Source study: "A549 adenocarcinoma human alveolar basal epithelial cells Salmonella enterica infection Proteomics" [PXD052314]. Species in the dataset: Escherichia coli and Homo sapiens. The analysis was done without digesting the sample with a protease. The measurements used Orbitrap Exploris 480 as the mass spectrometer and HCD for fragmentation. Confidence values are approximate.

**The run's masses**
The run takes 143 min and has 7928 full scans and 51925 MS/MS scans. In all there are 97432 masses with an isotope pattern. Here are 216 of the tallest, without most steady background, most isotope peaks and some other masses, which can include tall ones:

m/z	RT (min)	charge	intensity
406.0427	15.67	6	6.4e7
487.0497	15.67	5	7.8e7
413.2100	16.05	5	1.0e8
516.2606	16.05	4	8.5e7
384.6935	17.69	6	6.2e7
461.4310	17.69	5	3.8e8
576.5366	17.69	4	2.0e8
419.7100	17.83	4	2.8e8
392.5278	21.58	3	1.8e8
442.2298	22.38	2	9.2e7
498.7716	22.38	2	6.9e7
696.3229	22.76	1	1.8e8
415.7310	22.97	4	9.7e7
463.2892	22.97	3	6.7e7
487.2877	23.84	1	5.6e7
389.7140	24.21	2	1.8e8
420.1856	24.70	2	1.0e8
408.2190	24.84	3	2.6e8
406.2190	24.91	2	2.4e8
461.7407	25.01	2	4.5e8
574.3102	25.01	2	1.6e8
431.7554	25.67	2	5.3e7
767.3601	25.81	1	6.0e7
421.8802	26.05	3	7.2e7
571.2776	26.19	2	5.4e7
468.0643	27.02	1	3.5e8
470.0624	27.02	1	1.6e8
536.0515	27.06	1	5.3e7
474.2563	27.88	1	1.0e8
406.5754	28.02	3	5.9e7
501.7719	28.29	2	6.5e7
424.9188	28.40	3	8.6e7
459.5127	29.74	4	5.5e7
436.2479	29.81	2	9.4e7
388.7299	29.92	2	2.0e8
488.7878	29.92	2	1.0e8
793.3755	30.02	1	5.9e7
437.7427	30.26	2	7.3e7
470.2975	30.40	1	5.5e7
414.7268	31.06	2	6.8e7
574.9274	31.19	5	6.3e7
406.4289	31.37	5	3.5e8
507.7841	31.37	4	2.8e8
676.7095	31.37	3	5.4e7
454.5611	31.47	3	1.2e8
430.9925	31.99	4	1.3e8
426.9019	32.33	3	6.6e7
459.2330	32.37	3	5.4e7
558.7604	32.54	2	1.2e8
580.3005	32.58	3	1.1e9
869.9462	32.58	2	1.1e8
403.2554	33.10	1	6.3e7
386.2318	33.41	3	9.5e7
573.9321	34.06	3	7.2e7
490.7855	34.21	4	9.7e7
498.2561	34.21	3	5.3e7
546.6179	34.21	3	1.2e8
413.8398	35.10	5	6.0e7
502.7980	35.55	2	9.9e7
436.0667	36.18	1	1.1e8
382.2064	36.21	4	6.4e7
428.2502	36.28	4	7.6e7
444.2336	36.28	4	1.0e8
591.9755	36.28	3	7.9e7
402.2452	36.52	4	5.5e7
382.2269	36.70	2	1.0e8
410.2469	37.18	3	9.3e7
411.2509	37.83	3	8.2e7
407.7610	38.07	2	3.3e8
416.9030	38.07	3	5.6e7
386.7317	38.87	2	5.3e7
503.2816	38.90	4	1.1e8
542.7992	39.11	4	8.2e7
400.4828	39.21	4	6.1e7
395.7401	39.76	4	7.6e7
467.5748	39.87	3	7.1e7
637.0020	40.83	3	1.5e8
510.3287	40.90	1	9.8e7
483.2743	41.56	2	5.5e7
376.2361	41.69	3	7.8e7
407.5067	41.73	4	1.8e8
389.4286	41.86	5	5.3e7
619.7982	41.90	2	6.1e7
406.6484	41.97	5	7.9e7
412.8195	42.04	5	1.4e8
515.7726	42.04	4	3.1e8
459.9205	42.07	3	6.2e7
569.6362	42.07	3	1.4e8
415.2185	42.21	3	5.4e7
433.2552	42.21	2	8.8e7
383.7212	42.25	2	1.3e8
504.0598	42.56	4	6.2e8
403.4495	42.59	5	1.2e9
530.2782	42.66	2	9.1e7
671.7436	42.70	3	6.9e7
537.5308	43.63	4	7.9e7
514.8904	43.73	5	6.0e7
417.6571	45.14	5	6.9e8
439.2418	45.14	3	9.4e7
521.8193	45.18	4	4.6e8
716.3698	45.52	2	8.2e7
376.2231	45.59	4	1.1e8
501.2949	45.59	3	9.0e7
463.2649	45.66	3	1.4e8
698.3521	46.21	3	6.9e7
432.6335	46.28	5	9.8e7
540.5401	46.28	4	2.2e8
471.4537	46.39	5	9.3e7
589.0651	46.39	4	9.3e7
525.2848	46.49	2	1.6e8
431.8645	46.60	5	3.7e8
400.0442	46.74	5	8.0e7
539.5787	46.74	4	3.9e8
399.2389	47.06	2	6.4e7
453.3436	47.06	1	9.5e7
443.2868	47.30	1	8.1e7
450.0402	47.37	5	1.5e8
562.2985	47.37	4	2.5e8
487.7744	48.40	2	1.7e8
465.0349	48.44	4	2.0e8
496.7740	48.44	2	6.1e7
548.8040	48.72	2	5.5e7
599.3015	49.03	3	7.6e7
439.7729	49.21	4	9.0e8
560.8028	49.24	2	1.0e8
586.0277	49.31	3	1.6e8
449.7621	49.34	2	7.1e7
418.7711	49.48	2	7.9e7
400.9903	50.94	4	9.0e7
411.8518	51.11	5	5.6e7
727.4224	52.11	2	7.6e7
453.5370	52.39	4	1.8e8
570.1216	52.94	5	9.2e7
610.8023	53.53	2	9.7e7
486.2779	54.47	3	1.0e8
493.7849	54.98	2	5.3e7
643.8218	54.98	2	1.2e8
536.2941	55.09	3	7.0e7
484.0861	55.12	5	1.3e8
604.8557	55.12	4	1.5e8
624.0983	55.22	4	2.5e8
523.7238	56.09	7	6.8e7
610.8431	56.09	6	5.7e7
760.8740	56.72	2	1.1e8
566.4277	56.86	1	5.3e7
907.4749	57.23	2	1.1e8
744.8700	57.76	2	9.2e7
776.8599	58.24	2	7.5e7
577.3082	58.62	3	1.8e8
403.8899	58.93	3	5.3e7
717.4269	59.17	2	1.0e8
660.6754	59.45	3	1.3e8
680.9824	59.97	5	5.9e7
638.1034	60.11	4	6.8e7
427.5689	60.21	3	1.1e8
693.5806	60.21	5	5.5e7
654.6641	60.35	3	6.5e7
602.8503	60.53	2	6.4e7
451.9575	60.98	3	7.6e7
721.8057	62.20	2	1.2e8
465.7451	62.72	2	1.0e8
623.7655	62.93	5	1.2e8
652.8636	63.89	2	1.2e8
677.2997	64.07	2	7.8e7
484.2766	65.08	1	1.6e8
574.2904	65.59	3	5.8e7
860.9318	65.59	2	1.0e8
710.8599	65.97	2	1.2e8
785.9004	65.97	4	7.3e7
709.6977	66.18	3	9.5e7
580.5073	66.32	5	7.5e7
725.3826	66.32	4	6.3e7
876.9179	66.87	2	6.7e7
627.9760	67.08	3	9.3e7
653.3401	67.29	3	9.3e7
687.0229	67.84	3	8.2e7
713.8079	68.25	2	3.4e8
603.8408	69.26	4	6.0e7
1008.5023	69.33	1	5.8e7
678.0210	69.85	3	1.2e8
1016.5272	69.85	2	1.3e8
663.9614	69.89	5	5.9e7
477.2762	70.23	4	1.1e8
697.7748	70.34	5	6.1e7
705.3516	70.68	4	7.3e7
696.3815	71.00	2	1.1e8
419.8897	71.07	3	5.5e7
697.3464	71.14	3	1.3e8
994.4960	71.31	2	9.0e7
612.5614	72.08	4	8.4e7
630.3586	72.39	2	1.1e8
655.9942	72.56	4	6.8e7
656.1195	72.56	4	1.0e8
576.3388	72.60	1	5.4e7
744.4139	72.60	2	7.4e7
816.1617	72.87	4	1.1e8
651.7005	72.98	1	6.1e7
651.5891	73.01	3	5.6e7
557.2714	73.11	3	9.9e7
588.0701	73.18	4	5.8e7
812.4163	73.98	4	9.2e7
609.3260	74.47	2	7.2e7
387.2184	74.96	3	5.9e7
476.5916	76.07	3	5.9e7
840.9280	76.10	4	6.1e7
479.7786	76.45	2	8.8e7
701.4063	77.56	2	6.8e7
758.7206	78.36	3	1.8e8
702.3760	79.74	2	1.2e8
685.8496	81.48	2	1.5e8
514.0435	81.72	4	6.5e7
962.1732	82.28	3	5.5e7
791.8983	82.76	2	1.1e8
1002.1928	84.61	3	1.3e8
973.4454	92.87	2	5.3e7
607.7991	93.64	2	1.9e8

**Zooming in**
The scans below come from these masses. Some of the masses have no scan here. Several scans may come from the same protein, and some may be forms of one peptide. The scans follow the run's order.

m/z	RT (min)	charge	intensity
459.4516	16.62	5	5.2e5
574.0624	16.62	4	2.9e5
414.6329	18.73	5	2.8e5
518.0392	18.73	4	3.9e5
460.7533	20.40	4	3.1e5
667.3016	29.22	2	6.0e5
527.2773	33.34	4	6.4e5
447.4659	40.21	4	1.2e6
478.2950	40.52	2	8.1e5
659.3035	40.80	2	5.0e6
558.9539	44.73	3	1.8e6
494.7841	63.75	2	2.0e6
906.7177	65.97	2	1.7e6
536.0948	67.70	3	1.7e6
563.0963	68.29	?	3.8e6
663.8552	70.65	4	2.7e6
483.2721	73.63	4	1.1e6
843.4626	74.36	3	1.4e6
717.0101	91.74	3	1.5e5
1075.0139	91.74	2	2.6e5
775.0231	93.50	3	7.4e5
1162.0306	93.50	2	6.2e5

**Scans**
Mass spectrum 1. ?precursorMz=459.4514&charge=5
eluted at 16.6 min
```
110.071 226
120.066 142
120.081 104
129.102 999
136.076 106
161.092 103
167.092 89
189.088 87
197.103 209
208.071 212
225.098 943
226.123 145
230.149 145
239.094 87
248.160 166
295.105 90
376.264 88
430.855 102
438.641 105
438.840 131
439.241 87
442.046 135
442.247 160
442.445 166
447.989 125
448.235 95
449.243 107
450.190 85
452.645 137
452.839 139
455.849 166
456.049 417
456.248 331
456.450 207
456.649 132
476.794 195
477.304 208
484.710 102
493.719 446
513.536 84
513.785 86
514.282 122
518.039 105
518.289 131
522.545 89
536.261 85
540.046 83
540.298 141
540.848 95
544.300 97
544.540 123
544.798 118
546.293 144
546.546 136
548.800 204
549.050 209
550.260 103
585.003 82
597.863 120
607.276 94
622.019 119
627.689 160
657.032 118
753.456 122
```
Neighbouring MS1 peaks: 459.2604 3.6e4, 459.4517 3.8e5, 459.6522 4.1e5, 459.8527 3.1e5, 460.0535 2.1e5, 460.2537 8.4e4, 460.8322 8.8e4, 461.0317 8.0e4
Assignments:
y1 +T: 120.066
y2 +K: 248.160
y4 +TK: 477.304
y6 +YL: 753.456
y8^2 +AK: 476.794
y9^2 +K: 540.848
y10^2 +N: 597.863
y15^3: 585.003
y16^3 +Q: 627.689
y19^5 +HST: 442.046
b2 +SH: 225.098
b9^2: 493.719
b10^2 +I: 550.260
b11^2 +N: 607.276
y2-H2O: 230.149
b9-H2O^2: 484.710
a2: 197.103
precursor-H2O^5: 455.849
precursor-NH3^5: 456.049
imm. H: 110.071
imm. Y: 136.076
y19^5 isotope: 442.247
y19^5 2nd isotope: 442.445
precursor-NH3^5 isotope: 456.248
precursor-NH3^5 2nd isotope: 456.450
precursor-NH3^5 3rd isotope: 456.649
Plausible peptides: {"SHSTQSRDSINKAKYLTKKT": 0.99}

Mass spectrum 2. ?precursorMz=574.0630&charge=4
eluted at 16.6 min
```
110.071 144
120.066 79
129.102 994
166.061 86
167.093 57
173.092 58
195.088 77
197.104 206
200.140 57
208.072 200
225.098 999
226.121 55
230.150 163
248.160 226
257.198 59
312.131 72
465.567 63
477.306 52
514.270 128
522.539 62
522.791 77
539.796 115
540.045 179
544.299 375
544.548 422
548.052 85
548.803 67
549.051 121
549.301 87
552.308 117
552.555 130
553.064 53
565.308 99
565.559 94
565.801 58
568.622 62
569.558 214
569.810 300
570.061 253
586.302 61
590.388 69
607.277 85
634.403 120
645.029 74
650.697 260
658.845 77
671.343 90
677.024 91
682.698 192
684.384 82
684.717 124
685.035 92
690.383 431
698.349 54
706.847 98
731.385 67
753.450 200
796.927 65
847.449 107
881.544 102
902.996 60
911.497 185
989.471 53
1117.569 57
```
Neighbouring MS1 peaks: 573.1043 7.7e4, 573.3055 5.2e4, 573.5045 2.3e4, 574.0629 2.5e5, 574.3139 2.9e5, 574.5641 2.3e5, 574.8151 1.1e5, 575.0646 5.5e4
Same neutral mass as scan 1, in a different charge state and at about the same time. Recurring here: that scan's b2, b11^2, y1, y2, y4 and y6.
Assignments:
y1 +T: 120.066
y2 +K: 248.160
y4 +TK: 477.306
y5 +L: 590.388
y6 +Y: 753.450
y7 +K: 881.544
y18^3: 690.383
y19^4 +H: 552.308
b2 +SH: 225.098
b3 +S: 312.131
b11^2: 607.277
b13^2 +KA: 706.847
b14^3 +K: 514.270
b15^3 +Y: 568.622
b18^3 +LTK: 682.698
y2-H2O: 230.150
a2: 197.104
precursor-H2O^4: 569.558
precursor-NH3^4: 569.810
imm. H: 110.071
y19^4 isotope: 552.555
precursor-NH3^4 isotope: 570.061
Plausible peptides: {"SHSTQSRDSINKAKYLTKKT": 0.90}

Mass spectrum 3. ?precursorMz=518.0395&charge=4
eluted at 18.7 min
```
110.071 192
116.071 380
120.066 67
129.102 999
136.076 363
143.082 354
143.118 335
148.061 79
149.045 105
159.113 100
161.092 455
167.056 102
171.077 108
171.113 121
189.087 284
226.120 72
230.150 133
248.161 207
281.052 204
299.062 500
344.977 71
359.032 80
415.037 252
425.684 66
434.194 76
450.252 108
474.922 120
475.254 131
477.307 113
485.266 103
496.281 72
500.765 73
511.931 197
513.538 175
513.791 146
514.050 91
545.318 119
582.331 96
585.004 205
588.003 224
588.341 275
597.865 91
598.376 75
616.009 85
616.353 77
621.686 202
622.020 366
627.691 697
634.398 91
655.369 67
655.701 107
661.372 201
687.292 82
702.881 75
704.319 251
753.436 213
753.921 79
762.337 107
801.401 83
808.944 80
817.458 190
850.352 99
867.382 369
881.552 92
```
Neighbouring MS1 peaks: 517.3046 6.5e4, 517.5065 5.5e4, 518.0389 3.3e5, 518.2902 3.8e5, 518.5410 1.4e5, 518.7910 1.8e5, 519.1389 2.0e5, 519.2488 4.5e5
Against scan 1, the neutral mass is about 224.09 Da lighter. Recurring here: scan 1's y1, y2, y4, y10^2, y15^3 and y16^3.
Assignments:
y1 +T: 120.066
y2 +K: 248.161
y4 +TK: 477.307
y7 +KYL: 881.552
y10^2 +NKA: 597.865
y15^3: 585.004
y16^3 +Q: 627.691
y17^3 +T: 661.372
y17^4: 496.281
b2 +ST: 189.087
b7: 762.337
y2-H2O: 230.150
y2-NH3^2: 116.071
b2-H2O: 171.077
a2: 161.092
precursor-H2O^4: 513.538
imm. Y: 136.076
precursor-H2O^4 isotope: 513.791
Plausible peptides: {"STQSRDSINKAKYLTKKT": 0.99}

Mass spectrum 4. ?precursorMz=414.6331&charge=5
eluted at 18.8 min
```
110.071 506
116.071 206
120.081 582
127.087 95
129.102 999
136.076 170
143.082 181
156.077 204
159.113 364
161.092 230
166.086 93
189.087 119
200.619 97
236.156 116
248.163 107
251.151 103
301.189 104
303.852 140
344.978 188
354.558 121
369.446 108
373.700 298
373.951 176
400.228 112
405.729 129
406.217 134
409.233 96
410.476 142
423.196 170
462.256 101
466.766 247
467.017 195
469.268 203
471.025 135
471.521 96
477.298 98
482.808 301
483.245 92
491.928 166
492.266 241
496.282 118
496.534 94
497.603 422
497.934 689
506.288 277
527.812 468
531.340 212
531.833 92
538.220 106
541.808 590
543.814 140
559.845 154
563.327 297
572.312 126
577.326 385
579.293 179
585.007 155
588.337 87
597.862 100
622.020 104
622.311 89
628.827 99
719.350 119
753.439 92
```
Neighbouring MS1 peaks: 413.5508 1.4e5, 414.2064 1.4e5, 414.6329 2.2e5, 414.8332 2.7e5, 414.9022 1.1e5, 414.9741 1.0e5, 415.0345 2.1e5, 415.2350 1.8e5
Same neutral mass as scan 3, in a different charge state and at about the same time. Shared peaks include that scan's b2, y2, y4, y10^2 and y15^3.
Assignments:
y2 +KT: 248.163
y4 +TK: 477.298
y6 +YL: 753.439
y10^2: 597.862
y15^3: 585.007
b2 +ST: 189.087
y2-NH3^2: 116.071
y9-H2O^2: 531.833
a2: 161.092
imm. Y: 136.076
Plausible peptides: {"STQSRDSINKAKYLTKKT": 0.90}

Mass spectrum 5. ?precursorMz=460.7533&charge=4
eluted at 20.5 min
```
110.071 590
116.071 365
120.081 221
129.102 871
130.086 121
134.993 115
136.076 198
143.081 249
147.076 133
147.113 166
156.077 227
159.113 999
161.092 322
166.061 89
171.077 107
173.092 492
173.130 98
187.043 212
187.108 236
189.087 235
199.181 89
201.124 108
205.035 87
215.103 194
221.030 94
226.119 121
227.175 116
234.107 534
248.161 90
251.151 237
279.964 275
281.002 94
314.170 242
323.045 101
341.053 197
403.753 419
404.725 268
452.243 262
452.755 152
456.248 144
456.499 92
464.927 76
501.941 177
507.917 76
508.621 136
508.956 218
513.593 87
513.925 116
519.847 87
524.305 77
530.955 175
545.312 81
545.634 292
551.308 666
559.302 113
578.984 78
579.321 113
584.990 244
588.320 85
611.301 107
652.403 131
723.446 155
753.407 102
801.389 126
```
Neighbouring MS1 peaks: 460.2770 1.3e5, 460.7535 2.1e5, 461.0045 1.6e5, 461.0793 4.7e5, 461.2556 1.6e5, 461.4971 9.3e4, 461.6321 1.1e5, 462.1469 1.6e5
Relative to scan 3, the neutral mass is about 229.14 Da lighter. Shared peaks include scan 3's b2. Shifted by that mass, divided by the ion's charge: scan 3's y4 to 248.161 (y2 here), y7 to 652.403 (y5 here), y15^3 to 508.621 (y13^3 here), y16^3 to 551.308 (y14^3 here), y17^3 to 584.990 (y15^3 here).
Assignments:
y1 +K: 147.113
y2 +T: 248.161
y4 +YL: 524.305
y5 +K: 652.403
y6 +A: 723.446
y13^3: 508.621
y14^3 +Q: 551.308
y15^3 +T: 584.990
b2 +ST: 189.087
y1-H2O: 129.102
y1-NH3: 130.086
y2-NH3^2: 116.071
b2-H2O: 171.077
a2: 161.092
precursor-H2O^4: 456.248
precursor-NH3^4: 456.499
imm. Y: 136.076
y13^3 isotope: 508.956
Plausible peptides: {"STQSRDSINKAKYLTK": 0.99}

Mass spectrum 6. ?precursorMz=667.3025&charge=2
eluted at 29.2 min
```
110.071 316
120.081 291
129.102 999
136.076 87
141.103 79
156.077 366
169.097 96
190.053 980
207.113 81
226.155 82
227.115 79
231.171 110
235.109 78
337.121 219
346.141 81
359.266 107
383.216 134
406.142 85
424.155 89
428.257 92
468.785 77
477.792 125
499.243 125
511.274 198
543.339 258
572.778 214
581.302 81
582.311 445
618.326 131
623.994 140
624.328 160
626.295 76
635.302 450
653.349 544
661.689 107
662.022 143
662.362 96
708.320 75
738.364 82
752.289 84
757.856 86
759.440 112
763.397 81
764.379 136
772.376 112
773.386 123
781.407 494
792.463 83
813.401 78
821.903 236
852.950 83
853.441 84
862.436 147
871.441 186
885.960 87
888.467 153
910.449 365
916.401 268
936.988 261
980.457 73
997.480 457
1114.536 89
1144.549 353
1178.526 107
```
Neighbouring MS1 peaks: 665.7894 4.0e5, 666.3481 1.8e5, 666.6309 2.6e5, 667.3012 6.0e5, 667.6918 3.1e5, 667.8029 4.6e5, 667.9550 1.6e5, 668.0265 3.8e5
Assignments:
y1 +H: 156.077
y2 +A: 227.115
y3 +R: 383.216
y4 +Q: 511.274
y5 +A: 582.311
y6 +A: 653.349
y7 +Q: 781.407
y8 +E: 910.449
y9 +S: 997.480
y9^2: 499.243
y10 +F: 1144.549
y10^2: 572.778
b1 +[Acetyl]-M[Oxidation]: 190.053
b2 +F: 337.121
b3 +S: 424.155
b6 +EQA: 752.289
b10: 1178.526
y7-NH3: 764.379
y9-NH3: 980.457
b3-H2O: 406.142
precursor-CH4SO^2: 635.302
internal FS-CO: 207.113
internal FS: 235.109
imm. H: 110.071
imm. F: 120.081
Plausible peptides: {"[Acetyl]-M[Oxidation]FSEQAAQRAH": 0.99}

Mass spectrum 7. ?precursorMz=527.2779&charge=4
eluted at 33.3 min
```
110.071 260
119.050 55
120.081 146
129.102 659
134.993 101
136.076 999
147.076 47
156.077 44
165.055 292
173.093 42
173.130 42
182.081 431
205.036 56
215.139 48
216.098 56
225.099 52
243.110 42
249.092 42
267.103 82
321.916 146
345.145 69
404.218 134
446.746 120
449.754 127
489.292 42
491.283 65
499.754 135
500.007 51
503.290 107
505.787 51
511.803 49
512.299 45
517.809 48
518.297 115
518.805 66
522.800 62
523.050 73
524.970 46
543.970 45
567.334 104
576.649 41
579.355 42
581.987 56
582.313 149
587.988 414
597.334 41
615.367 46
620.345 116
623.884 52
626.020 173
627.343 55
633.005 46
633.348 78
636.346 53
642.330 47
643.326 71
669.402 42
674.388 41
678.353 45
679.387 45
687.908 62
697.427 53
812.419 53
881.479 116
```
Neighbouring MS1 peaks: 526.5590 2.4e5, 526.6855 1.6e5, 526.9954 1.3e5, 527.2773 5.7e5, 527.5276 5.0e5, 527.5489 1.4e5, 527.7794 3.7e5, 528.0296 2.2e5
Assignments:
y1 +Y: 182.081
y2 +Y: 345.145
b8^2: 446.746
b9^2 +I: 503.290
b10^2 +K: 567.334
b11^2 +I: 623.884
b12^2 +Q: 687.908
b16^2: 881.479
b16^3: 587.988
b11-NH3^2: 615.367
b12-NH3^2: 679.387
internal NT: 216.098
internal QN: 243.110
imm. H: 110.071
imm. Y: 136.076
Plausible peptides: {"RRNGAVTHIKIQNTGDYY": 0.90}

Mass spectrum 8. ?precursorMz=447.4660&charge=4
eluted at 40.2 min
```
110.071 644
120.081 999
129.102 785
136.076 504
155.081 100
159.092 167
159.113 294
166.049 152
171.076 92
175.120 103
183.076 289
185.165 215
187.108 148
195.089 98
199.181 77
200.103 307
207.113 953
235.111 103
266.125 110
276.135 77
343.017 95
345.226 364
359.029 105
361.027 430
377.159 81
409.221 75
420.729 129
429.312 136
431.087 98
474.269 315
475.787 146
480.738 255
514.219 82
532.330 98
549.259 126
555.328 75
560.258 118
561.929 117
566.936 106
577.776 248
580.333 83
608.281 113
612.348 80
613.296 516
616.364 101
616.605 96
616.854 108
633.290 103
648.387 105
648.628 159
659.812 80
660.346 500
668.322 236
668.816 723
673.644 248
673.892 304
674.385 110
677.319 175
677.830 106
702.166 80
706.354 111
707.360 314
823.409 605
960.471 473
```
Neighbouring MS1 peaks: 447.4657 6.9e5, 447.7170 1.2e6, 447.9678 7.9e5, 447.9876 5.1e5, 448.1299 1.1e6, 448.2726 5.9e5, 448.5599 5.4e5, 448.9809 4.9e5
Assignments:
y3 +VRA: 345.226
y4 +E: 474.269
y5 +W: 660.346
y6 +Y: 823.409
y7 +H: 960.471
y7^2: 480.738
y8^2 +H: 549.259
y9^2 +G: 577.776
y10^2 +A: 613.296
y11^2 +Q: 677.319
b2 +AQ: 200.103
b6: 633.290
y11-H2O^2: 668.322
y11-NH3^2: 668.816
b2-NH3: 183.076
internal GH: 195.089
internal AGH: 266.125
internal FQ: 276.135
imm. H: 110.071
imm. F: 120.081
imm. Y: 136.076
imm. W: 159.092
Plausible peptides: {"AQSFQAGHHYWEVRA": 0.99}

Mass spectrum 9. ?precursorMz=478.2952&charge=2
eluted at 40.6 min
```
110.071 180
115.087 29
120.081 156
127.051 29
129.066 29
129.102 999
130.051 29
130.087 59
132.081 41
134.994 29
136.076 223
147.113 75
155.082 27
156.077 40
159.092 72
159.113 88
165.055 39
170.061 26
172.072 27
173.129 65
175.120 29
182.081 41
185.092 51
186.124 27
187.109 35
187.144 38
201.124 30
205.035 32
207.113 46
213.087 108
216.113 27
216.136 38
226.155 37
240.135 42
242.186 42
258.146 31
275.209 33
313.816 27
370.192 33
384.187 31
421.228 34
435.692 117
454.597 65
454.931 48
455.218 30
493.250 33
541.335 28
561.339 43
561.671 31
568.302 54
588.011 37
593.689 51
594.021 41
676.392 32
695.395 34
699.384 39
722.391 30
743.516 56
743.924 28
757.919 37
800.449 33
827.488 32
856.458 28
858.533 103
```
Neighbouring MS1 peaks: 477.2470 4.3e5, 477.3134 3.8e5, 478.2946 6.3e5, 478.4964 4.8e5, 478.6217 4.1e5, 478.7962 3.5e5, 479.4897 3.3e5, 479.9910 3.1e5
Assignments:
y1 +K: 147.113
y2 +K: 275.209
y6: 743.516
y7 +D: 858.533
b2 +PD: 213.087
b4 +LE: 455.218
b5 +I: 568.302
y1-H2O: 129.102
y1-NH3: 130.087
a2: 185.092
Plausible peptides: {"PDLEILKK": 0.90}

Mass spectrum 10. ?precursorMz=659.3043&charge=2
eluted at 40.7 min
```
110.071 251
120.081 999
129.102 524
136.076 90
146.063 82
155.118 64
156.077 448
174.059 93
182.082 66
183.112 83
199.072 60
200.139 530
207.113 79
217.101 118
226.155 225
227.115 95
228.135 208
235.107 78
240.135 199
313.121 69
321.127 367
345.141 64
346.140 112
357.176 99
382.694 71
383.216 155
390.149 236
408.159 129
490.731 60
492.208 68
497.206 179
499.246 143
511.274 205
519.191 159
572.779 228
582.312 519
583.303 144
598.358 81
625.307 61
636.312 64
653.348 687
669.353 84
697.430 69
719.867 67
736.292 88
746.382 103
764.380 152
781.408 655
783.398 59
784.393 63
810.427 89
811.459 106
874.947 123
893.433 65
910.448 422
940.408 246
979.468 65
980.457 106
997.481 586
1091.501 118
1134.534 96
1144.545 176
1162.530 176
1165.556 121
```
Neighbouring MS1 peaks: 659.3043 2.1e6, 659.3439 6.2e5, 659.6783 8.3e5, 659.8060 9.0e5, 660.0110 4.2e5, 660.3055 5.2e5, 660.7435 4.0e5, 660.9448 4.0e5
Relative to scan 6, this peptide measures about 16.00 Da lighter. The peaks in common include that scan's y5, y6, y7, y8, y9, y9^2, y10 and y10^2. Shifted by that mass: that scan's b1 to 174.059, b2 to 321.127, b3 to 408.159, b6 to 736.292, b10 to 1162.530.
Assignments:
y1 +H: 156.077
y2 +A: 227.115
y3 +R: 383.216
y4 +Q: 511.274
y5 +A: 582.312
y6 +A: 653.348
y7 +Q: 781.408
y8 +E: 910.448
y9 +S: 997.481
y9^2: 499.246
y10 +F: 1144.545
y10^2: 572.779
b1 +[Acetyl]-M: 174.059
b2 +F: 321.127
b3 +S: 408.159
b6 +EQA: 736.292
b9 +AQR: 1091.501
b10 +A: 1162.530
y7-NH3: 764.380
y7-NH3^2: 382.694
y9-H2O: 979.468
y9-NH3: 980.457
y9-NH3^2: 490.731
b3-H2O: 390.149
b4-H2O: 519.191
a1: 146.063
a10: 1134.534
internal FS-CO: 207.113
internal FS: 235.107
internal SEQ: 345.141
internal FSEQ: 492.208
imm. H: 110.071
imm. F: 120.081
Plausible peptides: {"[Acetyl]-MFSEQAAQRAH": 0.99}
Another precursor seems to contribute: NLEKIVNPKGEEKPSMY [z=3] - y1 182.082, b2 228.135, y2 313.121, b3 357.176, y4 497.206, b5 598.358, b6 697.430, y8 940.408, y10 1165.556

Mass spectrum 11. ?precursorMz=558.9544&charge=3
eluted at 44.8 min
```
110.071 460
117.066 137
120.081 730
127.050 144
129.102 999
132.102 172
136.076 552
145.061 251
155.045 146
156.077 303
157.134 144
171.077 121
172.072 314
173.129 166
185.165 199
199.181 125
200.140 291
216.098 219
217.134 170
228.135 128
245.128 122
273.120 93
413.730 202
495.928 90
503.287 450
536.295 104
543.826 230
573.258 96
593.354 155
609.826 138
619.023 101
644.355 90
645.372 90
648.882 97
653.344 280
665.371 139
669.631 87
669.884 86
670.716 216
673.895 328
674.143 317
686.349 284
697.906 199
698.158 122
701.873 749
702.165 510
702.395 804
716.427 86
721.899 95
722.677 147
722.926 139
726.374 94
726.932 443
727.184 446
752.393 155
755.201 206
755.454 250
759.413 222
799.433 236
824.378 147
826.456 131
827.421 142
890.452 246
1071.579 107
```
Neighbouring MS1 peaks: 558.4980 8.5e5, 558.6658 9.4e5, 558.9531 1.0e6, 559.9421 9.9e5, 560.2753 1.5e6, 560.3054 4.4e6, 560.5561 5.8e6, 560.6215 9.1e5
Assignments:
y5: 573.258
y6 +I: 686.349
y7 +I: 799.433
y10 +GSK: 1071.579
y10^2: 536.295
y11^2 +F: 609.826
y12^2 +S: 653.344
y13^2 +P: 701.873
y14^2 +T: 752.393
b2 +GN: 172.072
b3 +T: 273.120
b2-NH3: 155.045
a3: 245.128
imm. F: 120.081
Plausible peptides: {"GNTPSFGSKIIRGPED": 0.99}

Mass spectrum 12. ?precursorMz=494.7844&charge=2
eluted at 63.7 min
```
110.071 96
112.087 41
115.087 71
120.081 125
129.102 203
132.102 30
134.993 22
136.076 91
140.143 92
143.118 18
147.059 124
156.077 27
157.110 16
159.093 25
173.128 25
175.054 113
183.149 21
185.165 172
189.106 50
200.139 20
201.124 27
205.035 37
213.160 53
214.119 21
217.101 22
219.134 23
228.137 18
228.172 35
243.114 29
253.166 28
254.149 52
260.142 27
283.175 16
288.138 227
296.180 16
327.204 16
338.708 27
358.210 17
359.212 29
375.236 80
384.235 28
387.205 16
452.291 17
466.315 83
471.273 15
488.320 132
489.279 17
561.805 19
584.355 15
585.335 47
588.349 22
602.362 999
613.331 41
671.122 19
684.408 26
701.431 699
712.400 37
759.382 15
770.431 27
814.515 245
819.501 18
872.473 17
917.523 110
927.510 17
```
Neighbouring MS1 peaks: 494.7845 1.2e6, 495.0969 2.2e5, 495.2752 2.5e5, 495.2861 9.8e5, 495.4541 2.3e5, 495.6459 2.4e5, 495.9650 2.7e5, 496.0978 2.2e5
Assignments:
y1 +L: 132.102
y2 +S: 219.134
y3 +R: 375.236
y4 +L: 488.320
y5 +N: 602.362
y6 +V: 701.431
y7 +L: 814.515
y8 +C: 917.523
b2 +AC: 175.054
b3 +L: 288.138
b4 +V: 387.205
b7 +NLR: 770.431
y2-H2O: 201.124
y3-NH3: 358.210
y5-H2O: 584.355
y5-NH3: 585.335
y6-NH3: 684.408
a2: 147.059
a3: 260.142
a4: 359.212
internal LV-CO: 185.165
internal CL-CO: 189.106
internal NL-CO: 200.139
internal LV: 213.160
internal VN: 214.119
internal CL: 217.101
internal NL: 228.137
internal LVN: 327.204
internal NLR: 384.235
imm. R-NH3: 112.087
Plausible peptides: {"ACLVNLRSL": 0.99}

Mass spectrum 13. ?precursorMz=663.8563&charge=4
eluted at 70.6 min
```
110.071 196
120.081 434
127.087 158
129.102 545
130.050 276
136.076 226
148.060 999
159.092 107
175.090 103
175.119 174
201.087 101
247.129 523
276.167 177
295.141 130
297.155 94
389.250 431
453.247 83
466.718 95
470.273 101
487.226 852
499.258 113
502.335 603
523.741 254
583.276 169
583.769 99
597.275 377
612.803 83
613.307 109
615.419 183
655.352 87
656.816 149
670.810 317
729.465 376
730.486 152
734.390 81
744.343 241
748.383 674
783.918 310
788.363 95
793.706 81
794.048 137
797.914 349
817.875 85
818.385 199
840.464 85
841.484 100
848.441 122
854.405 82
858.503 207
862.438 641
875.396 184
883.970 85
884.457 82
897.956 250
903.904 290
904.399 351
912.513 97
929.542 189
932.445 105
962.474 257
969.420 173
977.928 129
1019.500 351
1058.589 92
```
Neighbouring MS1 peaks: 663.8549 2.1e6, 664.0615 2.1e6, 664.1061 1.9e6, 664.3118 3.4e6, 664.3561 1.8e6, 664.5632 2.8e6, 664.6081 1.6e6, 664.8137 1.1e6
Assignments:
y1 +R: 175.119
y2 +T: 276.167
y3 +L: 389.250
y4 +L: 502.335
y5 +L: 615.419
y6 +N: 729.465
y7 +E: 858.503
y8 +A: 929.542
y9 +E: 1058.589
b9^2: 612.803
b12^2 +ITG: 748.383
b12^3: 499.258
b13^2 +V: 797.914
b14^2 +E: 862.438
b15^2 +A: 897.956
b16^2 +E: 962.474
b17^2 +N: 1019.500
y7-NH3: 841.484
y8-NH3: 912.513
internal EA: 201.087
imm. H: 110.071
imm. F: 120.081
imm. W: 159.092
b9^2 isotope: 613.307
Plausible peptides: {"[Acetyl]-TSRRWFHPNITGVEAENLLLTR": 0.99}

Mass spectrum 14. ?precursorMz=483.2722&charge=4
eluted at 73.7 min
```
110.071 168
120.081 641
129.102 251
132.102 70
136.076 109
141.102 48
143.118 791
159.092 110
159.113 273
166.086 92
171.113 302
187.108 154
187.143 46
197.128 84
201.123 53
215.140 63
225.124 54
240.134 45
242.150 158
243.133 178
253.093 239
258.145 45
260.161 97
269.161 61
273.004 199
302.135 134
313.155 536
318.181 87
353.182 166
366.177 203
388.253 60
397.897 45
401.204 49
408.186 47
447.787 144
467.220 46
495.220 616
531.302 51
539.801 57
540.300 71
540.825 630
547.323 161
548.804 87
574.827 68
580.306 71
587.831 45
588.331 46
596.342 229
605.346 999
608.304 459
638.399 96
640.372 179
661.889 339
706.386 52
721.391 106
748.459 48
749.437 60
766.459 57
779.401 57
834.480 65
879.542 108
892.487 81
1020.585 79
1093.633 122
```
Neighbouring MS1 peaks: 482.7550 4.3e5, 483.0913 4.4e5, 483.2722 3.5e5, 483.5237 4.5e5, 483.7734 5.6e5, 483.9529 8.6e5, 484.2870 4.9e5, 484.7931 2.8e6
Assignments:
y1 +I: 132.102
y2 +H: 269.161
y7^2: 447.787
y8^2 +W: 540.825
y9^2 +E: 605.346
y10^2 +L: 661.889
b2 +DH: 253.093
b3 +L: 366.177
b4 +E: 495.220
b5 +I: 608.304
b6 +L: 721.391
y9-H2O^2: 596.342
a5: 580.306
internal TL-CO: 187.143
internal TL-H2O: 197.128
internal TL: 215.140
internal LE-H2O: 225.124
internal LE: 243.133
imm. H: 110.071
imm. W: 159.092
Plausible peptides: {"DHLEILEWTLRVRHI": 0.99}

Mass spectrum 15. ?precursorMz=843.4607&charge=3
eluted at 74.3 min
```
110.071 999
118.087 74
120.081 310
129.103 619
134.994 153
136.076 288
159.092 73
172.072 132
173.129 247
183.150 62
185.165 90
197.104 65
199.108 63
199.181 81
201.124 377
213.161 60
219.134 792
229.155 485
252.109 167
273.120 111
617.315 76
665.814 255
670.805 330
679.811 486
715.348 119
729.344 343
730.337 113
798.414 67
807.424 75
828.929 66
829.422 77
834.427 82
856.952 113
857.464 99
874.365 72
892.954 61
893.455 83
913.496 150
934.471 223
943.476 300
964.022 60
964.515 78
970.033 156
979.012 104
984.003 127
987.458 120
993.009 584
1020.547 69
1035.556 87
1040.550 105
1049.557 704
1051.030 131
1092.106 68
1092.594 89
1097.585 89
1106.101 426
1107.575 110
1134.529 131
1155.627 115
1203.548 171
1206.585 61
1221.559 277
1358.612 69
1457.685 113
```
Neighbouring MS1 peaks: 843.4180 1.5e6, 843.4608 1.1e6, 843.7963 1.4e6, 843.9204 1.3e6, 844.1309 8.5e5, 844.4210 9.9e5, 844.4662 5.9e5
Assignments:
y1 +V: 118.087
y2 +T: 219.134
b2 +GN: 172.072
b3 +T: 273.120
b16^2: 828.929
b17^2 +Q: 892.954
b18^2 +T: 943.476
b19^2 +V: 993.009
b20^2 +L: 1049.557
b21^2 +L: 1106.101
b22^2 +V: 1155.627
y2-H2O: 201.124
b18-H2O^2: 934.471
b19-H2O^2: 984.003
b20-H2O^2: 1040.550
b21-NH3^2: 1097.585
imm. F: 120.081
b17^2 isotope: 893.455
Plausible peptides: {"GNTPSFGSKIIRGPEDQTVLLVTV": 0.90}
Another precursor seems to contribute: HNGESVSYLFSHVPL [z=2] - y2 229.155, b2 252.109, b8 874.365, b9 987.458, b10 1134.529, b11 1221.559, b12 1358.612, b13 1457.685

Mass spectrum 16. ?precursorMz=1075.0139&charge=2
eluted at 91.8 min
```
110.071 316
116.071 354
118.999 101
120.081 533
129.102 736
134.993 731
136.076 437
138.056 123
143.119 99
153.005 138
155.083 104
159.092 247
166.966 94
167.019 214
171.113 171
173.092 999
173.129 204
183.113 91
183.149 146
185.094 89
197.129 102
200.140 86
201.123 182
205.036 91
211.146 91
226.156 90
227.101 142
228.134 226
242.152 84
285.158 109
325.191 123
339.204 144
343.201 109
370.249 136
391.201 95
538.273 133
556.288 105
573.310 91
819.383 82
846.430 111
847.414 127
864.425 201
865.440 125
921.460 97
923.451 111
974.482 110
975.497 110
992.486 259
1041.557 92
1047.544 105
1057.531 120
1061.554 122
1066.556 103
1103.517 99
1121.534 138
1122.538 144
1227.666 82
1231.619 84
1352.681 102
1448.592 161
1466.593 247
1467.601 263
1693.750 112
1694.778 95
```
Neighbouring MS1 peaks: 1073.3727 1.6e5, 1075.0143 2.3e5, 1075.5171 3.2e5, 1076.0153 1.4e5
Assignments:
y1 +P: 116.071
y2 +G: 173.092
y4 +GL: 343.201
b3 +QPI: 339.204
b5 +SF: 573.310
b8 +SGF: 864.425
b9 +G: 921.460
b10 +A: 992.486
b11 +E: 1121.534
b14 +DDD: 1466.593
b17 +LGG: 1693.750
y2-H2O: 155.083
y4-H2O: 325.191
b8-H2O: 846.430
b8-NH3: 847.414
b10-H2O: 974.482
b11-H2O: 1103.517
b14-H2O: 1448.592
internal LGG: 228.134
internal GGLG: 285.158
imm. F: 120.081
b11 isotope: 1122.538
b14 isotope: 1467.601
Plausible peptides: {"QPISFSGFGAEDDDLGGLGLGP": 0.90}

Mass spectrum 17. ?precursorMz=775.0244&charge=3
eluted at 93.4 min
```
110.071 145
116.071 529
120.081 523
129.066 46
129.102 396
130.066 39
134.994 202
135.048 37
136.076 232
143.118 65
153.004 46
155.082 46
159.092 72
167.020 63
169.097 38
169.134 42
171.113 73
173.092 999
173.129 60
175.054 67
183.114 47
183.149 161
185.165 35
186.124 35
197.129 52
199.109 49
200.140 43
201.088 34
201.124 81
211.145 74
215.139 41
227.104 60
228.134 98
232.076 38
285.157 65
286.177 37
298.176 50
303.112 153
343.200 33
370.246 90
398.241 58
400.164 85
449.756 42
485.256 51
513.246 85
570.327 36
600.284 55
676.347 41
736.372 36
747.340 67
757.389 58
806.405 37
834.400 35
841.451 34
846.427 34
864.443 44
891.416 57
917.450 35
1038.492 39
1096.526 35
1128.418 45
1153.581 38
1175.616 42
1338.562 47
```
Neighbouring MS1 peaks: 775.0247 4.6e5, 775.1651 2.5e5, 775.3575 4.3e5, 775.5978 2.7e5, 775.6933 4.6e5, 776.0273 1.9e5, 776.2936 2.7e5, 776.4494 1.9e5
Relative to scan 16, the neutral mass is about 174.04 Da heavier. Shared peaks include that scan's y1, y2 and y4. Moved by the same mass: scan 16's b3 to 513.246 (b5 here), b5 to 747.340 (b7 here).
Assignments:
y1 +P: 116.071
y2 +G: 173.092
y3 +L: 286.177
y4 +G: 343.200
y7 +GGL: 570.327
b2 +AC: 175.054
b3 +Q: 303.112
b4 +P: 400.164
b5 +I: 513.246
b6 +S: 600.284
b7 +F: 747.340
b9 +SG: 891.416
b10 +F: 1038.492
y2-H2O: 155.082
a5: 485.256
internal GA: 129.066
internal LG-CO: 143.118
internal LG: 171.113
internal IS-CO: 173.129
internal IS-H2O: 183.114
internal PI-CO: 183.149
internal AE: 201.088
internal IS: 201.124
internal PI: 211.145
internal LGG: 228.134
internal CQ: 232.076
internal GGLG: 285.157
internal PIS: 298.176
imm. F: 120.081
Plausible peptides: {"ACQPISFSGFGAEDDDLGGLGLGP": 0.99}

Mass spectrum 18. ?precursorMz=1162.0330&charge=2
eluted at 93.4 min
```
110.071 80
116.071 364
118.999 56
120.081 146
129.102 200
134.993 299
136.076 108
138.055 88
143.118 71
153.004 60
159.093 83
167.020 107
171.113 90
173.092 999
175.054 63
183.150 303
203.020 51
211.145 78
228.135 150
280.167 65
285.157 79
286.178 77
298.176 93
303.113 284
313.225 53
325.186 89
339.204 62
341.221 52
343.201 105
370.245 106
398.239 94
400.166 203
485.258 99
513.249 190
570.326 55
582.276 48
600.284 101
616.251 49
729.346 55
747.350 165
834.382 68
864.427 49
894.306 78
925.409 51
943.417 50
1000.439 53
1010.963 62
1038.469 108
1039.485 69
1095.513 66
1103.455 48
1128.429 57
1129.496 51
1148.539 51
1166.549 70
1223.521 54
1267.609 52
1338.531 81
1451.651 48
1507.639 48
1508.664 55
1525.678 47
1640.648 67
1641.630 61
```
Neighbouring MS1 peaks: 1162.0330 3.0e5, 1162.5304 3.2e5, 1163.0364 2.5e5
The same neutral mass as scan 17, in a different charge state and at about the same time. Shared peaks include that scan's b6, b7, b10, y1, y2, y3, y4 and y7.
Assignments:
y1 +P: 116.071
y2 +G: 173.092
y3 +L: 286.178
y4 +G: 343.201
y7 +GGL: 570.326
b2 +AC: 175.054
b3 +Q: 303.113
b4 +P: 400.166
b5 +I: 513.249
b6 +S: 600.284
b7 +F: 747.350
b8 +S: 834.382
b10 +GF: 1038.469
b16: 1640.648
y4-H2O: 325.186
b6-H2O: 582.276
b7-H2O: 729.346
b15-H2O: 1507.639
a5: 485.258
internal LG-CO: 143.118
internal LG: 171.113
internal PI-CO: 183.150
internal PI: 211.145
internal LGG: 228.135
internal PIS-H2O: 280.167
internal GGLG: 285.157
internal PIS: 298.176
internal QPI: 339.204
internal LGGL: 341.221
imm. F: 120.081
Plausible peptides: {"ACQPISFSGFGAEDDDLGGLGLGP": 0.99}

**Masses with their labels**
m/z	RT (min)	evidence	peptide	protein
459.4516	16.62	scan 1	SHSTQSRDSINKAKYLTKKT	POLD2
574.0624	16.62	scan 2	SHSTQSRDSINKAKYLTKKT	POLD2
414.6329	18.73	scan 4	STQSRDSINKAKYLTKKT	POLD2
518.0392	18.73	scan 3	STQSRDSINKAKYLTKKT	POLD2
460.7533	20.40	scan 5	STQSRDSINKAKYLTK	POLD2
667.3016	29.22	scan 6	[Acetyl]-M[Oxidation]FSEQAAQRAH	POLD2
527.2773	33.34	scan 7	RRNGAVTHIKIQNTGDYY	PTPN11
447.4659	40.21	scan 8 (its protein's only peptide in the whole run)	AQSFQAGHHYWEVRA	TRIM65 (rests on one peptide)
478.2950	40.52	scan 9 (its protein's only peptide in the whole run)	PDLEILKK	FBXO4 (rests on one peptide)
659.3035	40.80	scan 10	[Acetyl]-MFSEQAAQRAH	POLD2
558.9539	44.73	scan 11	GNTPSFGSKIIRGPED	POLD2
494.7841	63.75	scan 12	ACLVNLRSL	POLD2
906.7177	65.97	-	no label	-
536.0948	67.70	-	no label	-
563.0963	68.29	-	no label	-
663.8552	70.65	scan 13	[Acetyl]-TSRRWFHPNITGVEAENLLLTR	PTPN11
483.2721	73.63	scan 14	DHLEILEWTLRVRHI	POLD2
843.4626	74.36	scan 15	GNTPSFGSKIIRGPEDQTVLLVTV	POLD2
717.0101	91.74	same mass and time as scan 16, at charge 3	QPISFSGFGAEDDDLGGLGLGP	POLD2
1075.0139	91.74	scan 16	QPISFSGFGAEDDDLGGLGLGP	POLD2
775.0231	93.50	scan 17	ACQPISFSGFGAEDDDLGGLGLGP	POLD2
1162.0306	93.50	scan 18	ACQPISFSGFGAEDDDLGGLGLGP	POLD2

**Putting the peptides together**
- Scans 1, 2, 3, 4, 5, 6, 10, 11, 12, 14, 15, 16, 17 and 18: 10 peptides of DNA polymerase delta subunit 2 (POLD2, P49005). These scans cover residues 1-11, 249-268, 360-374, 405-428 and 437-469 of its 469 residues.
- Scans 7 and 13: 2 peptides of Tyrosine-protein phosphatase non-receptor type 11 (PTPN11, Q06124). These scans cover residues 2-23 and 46-63 of its 593 residues.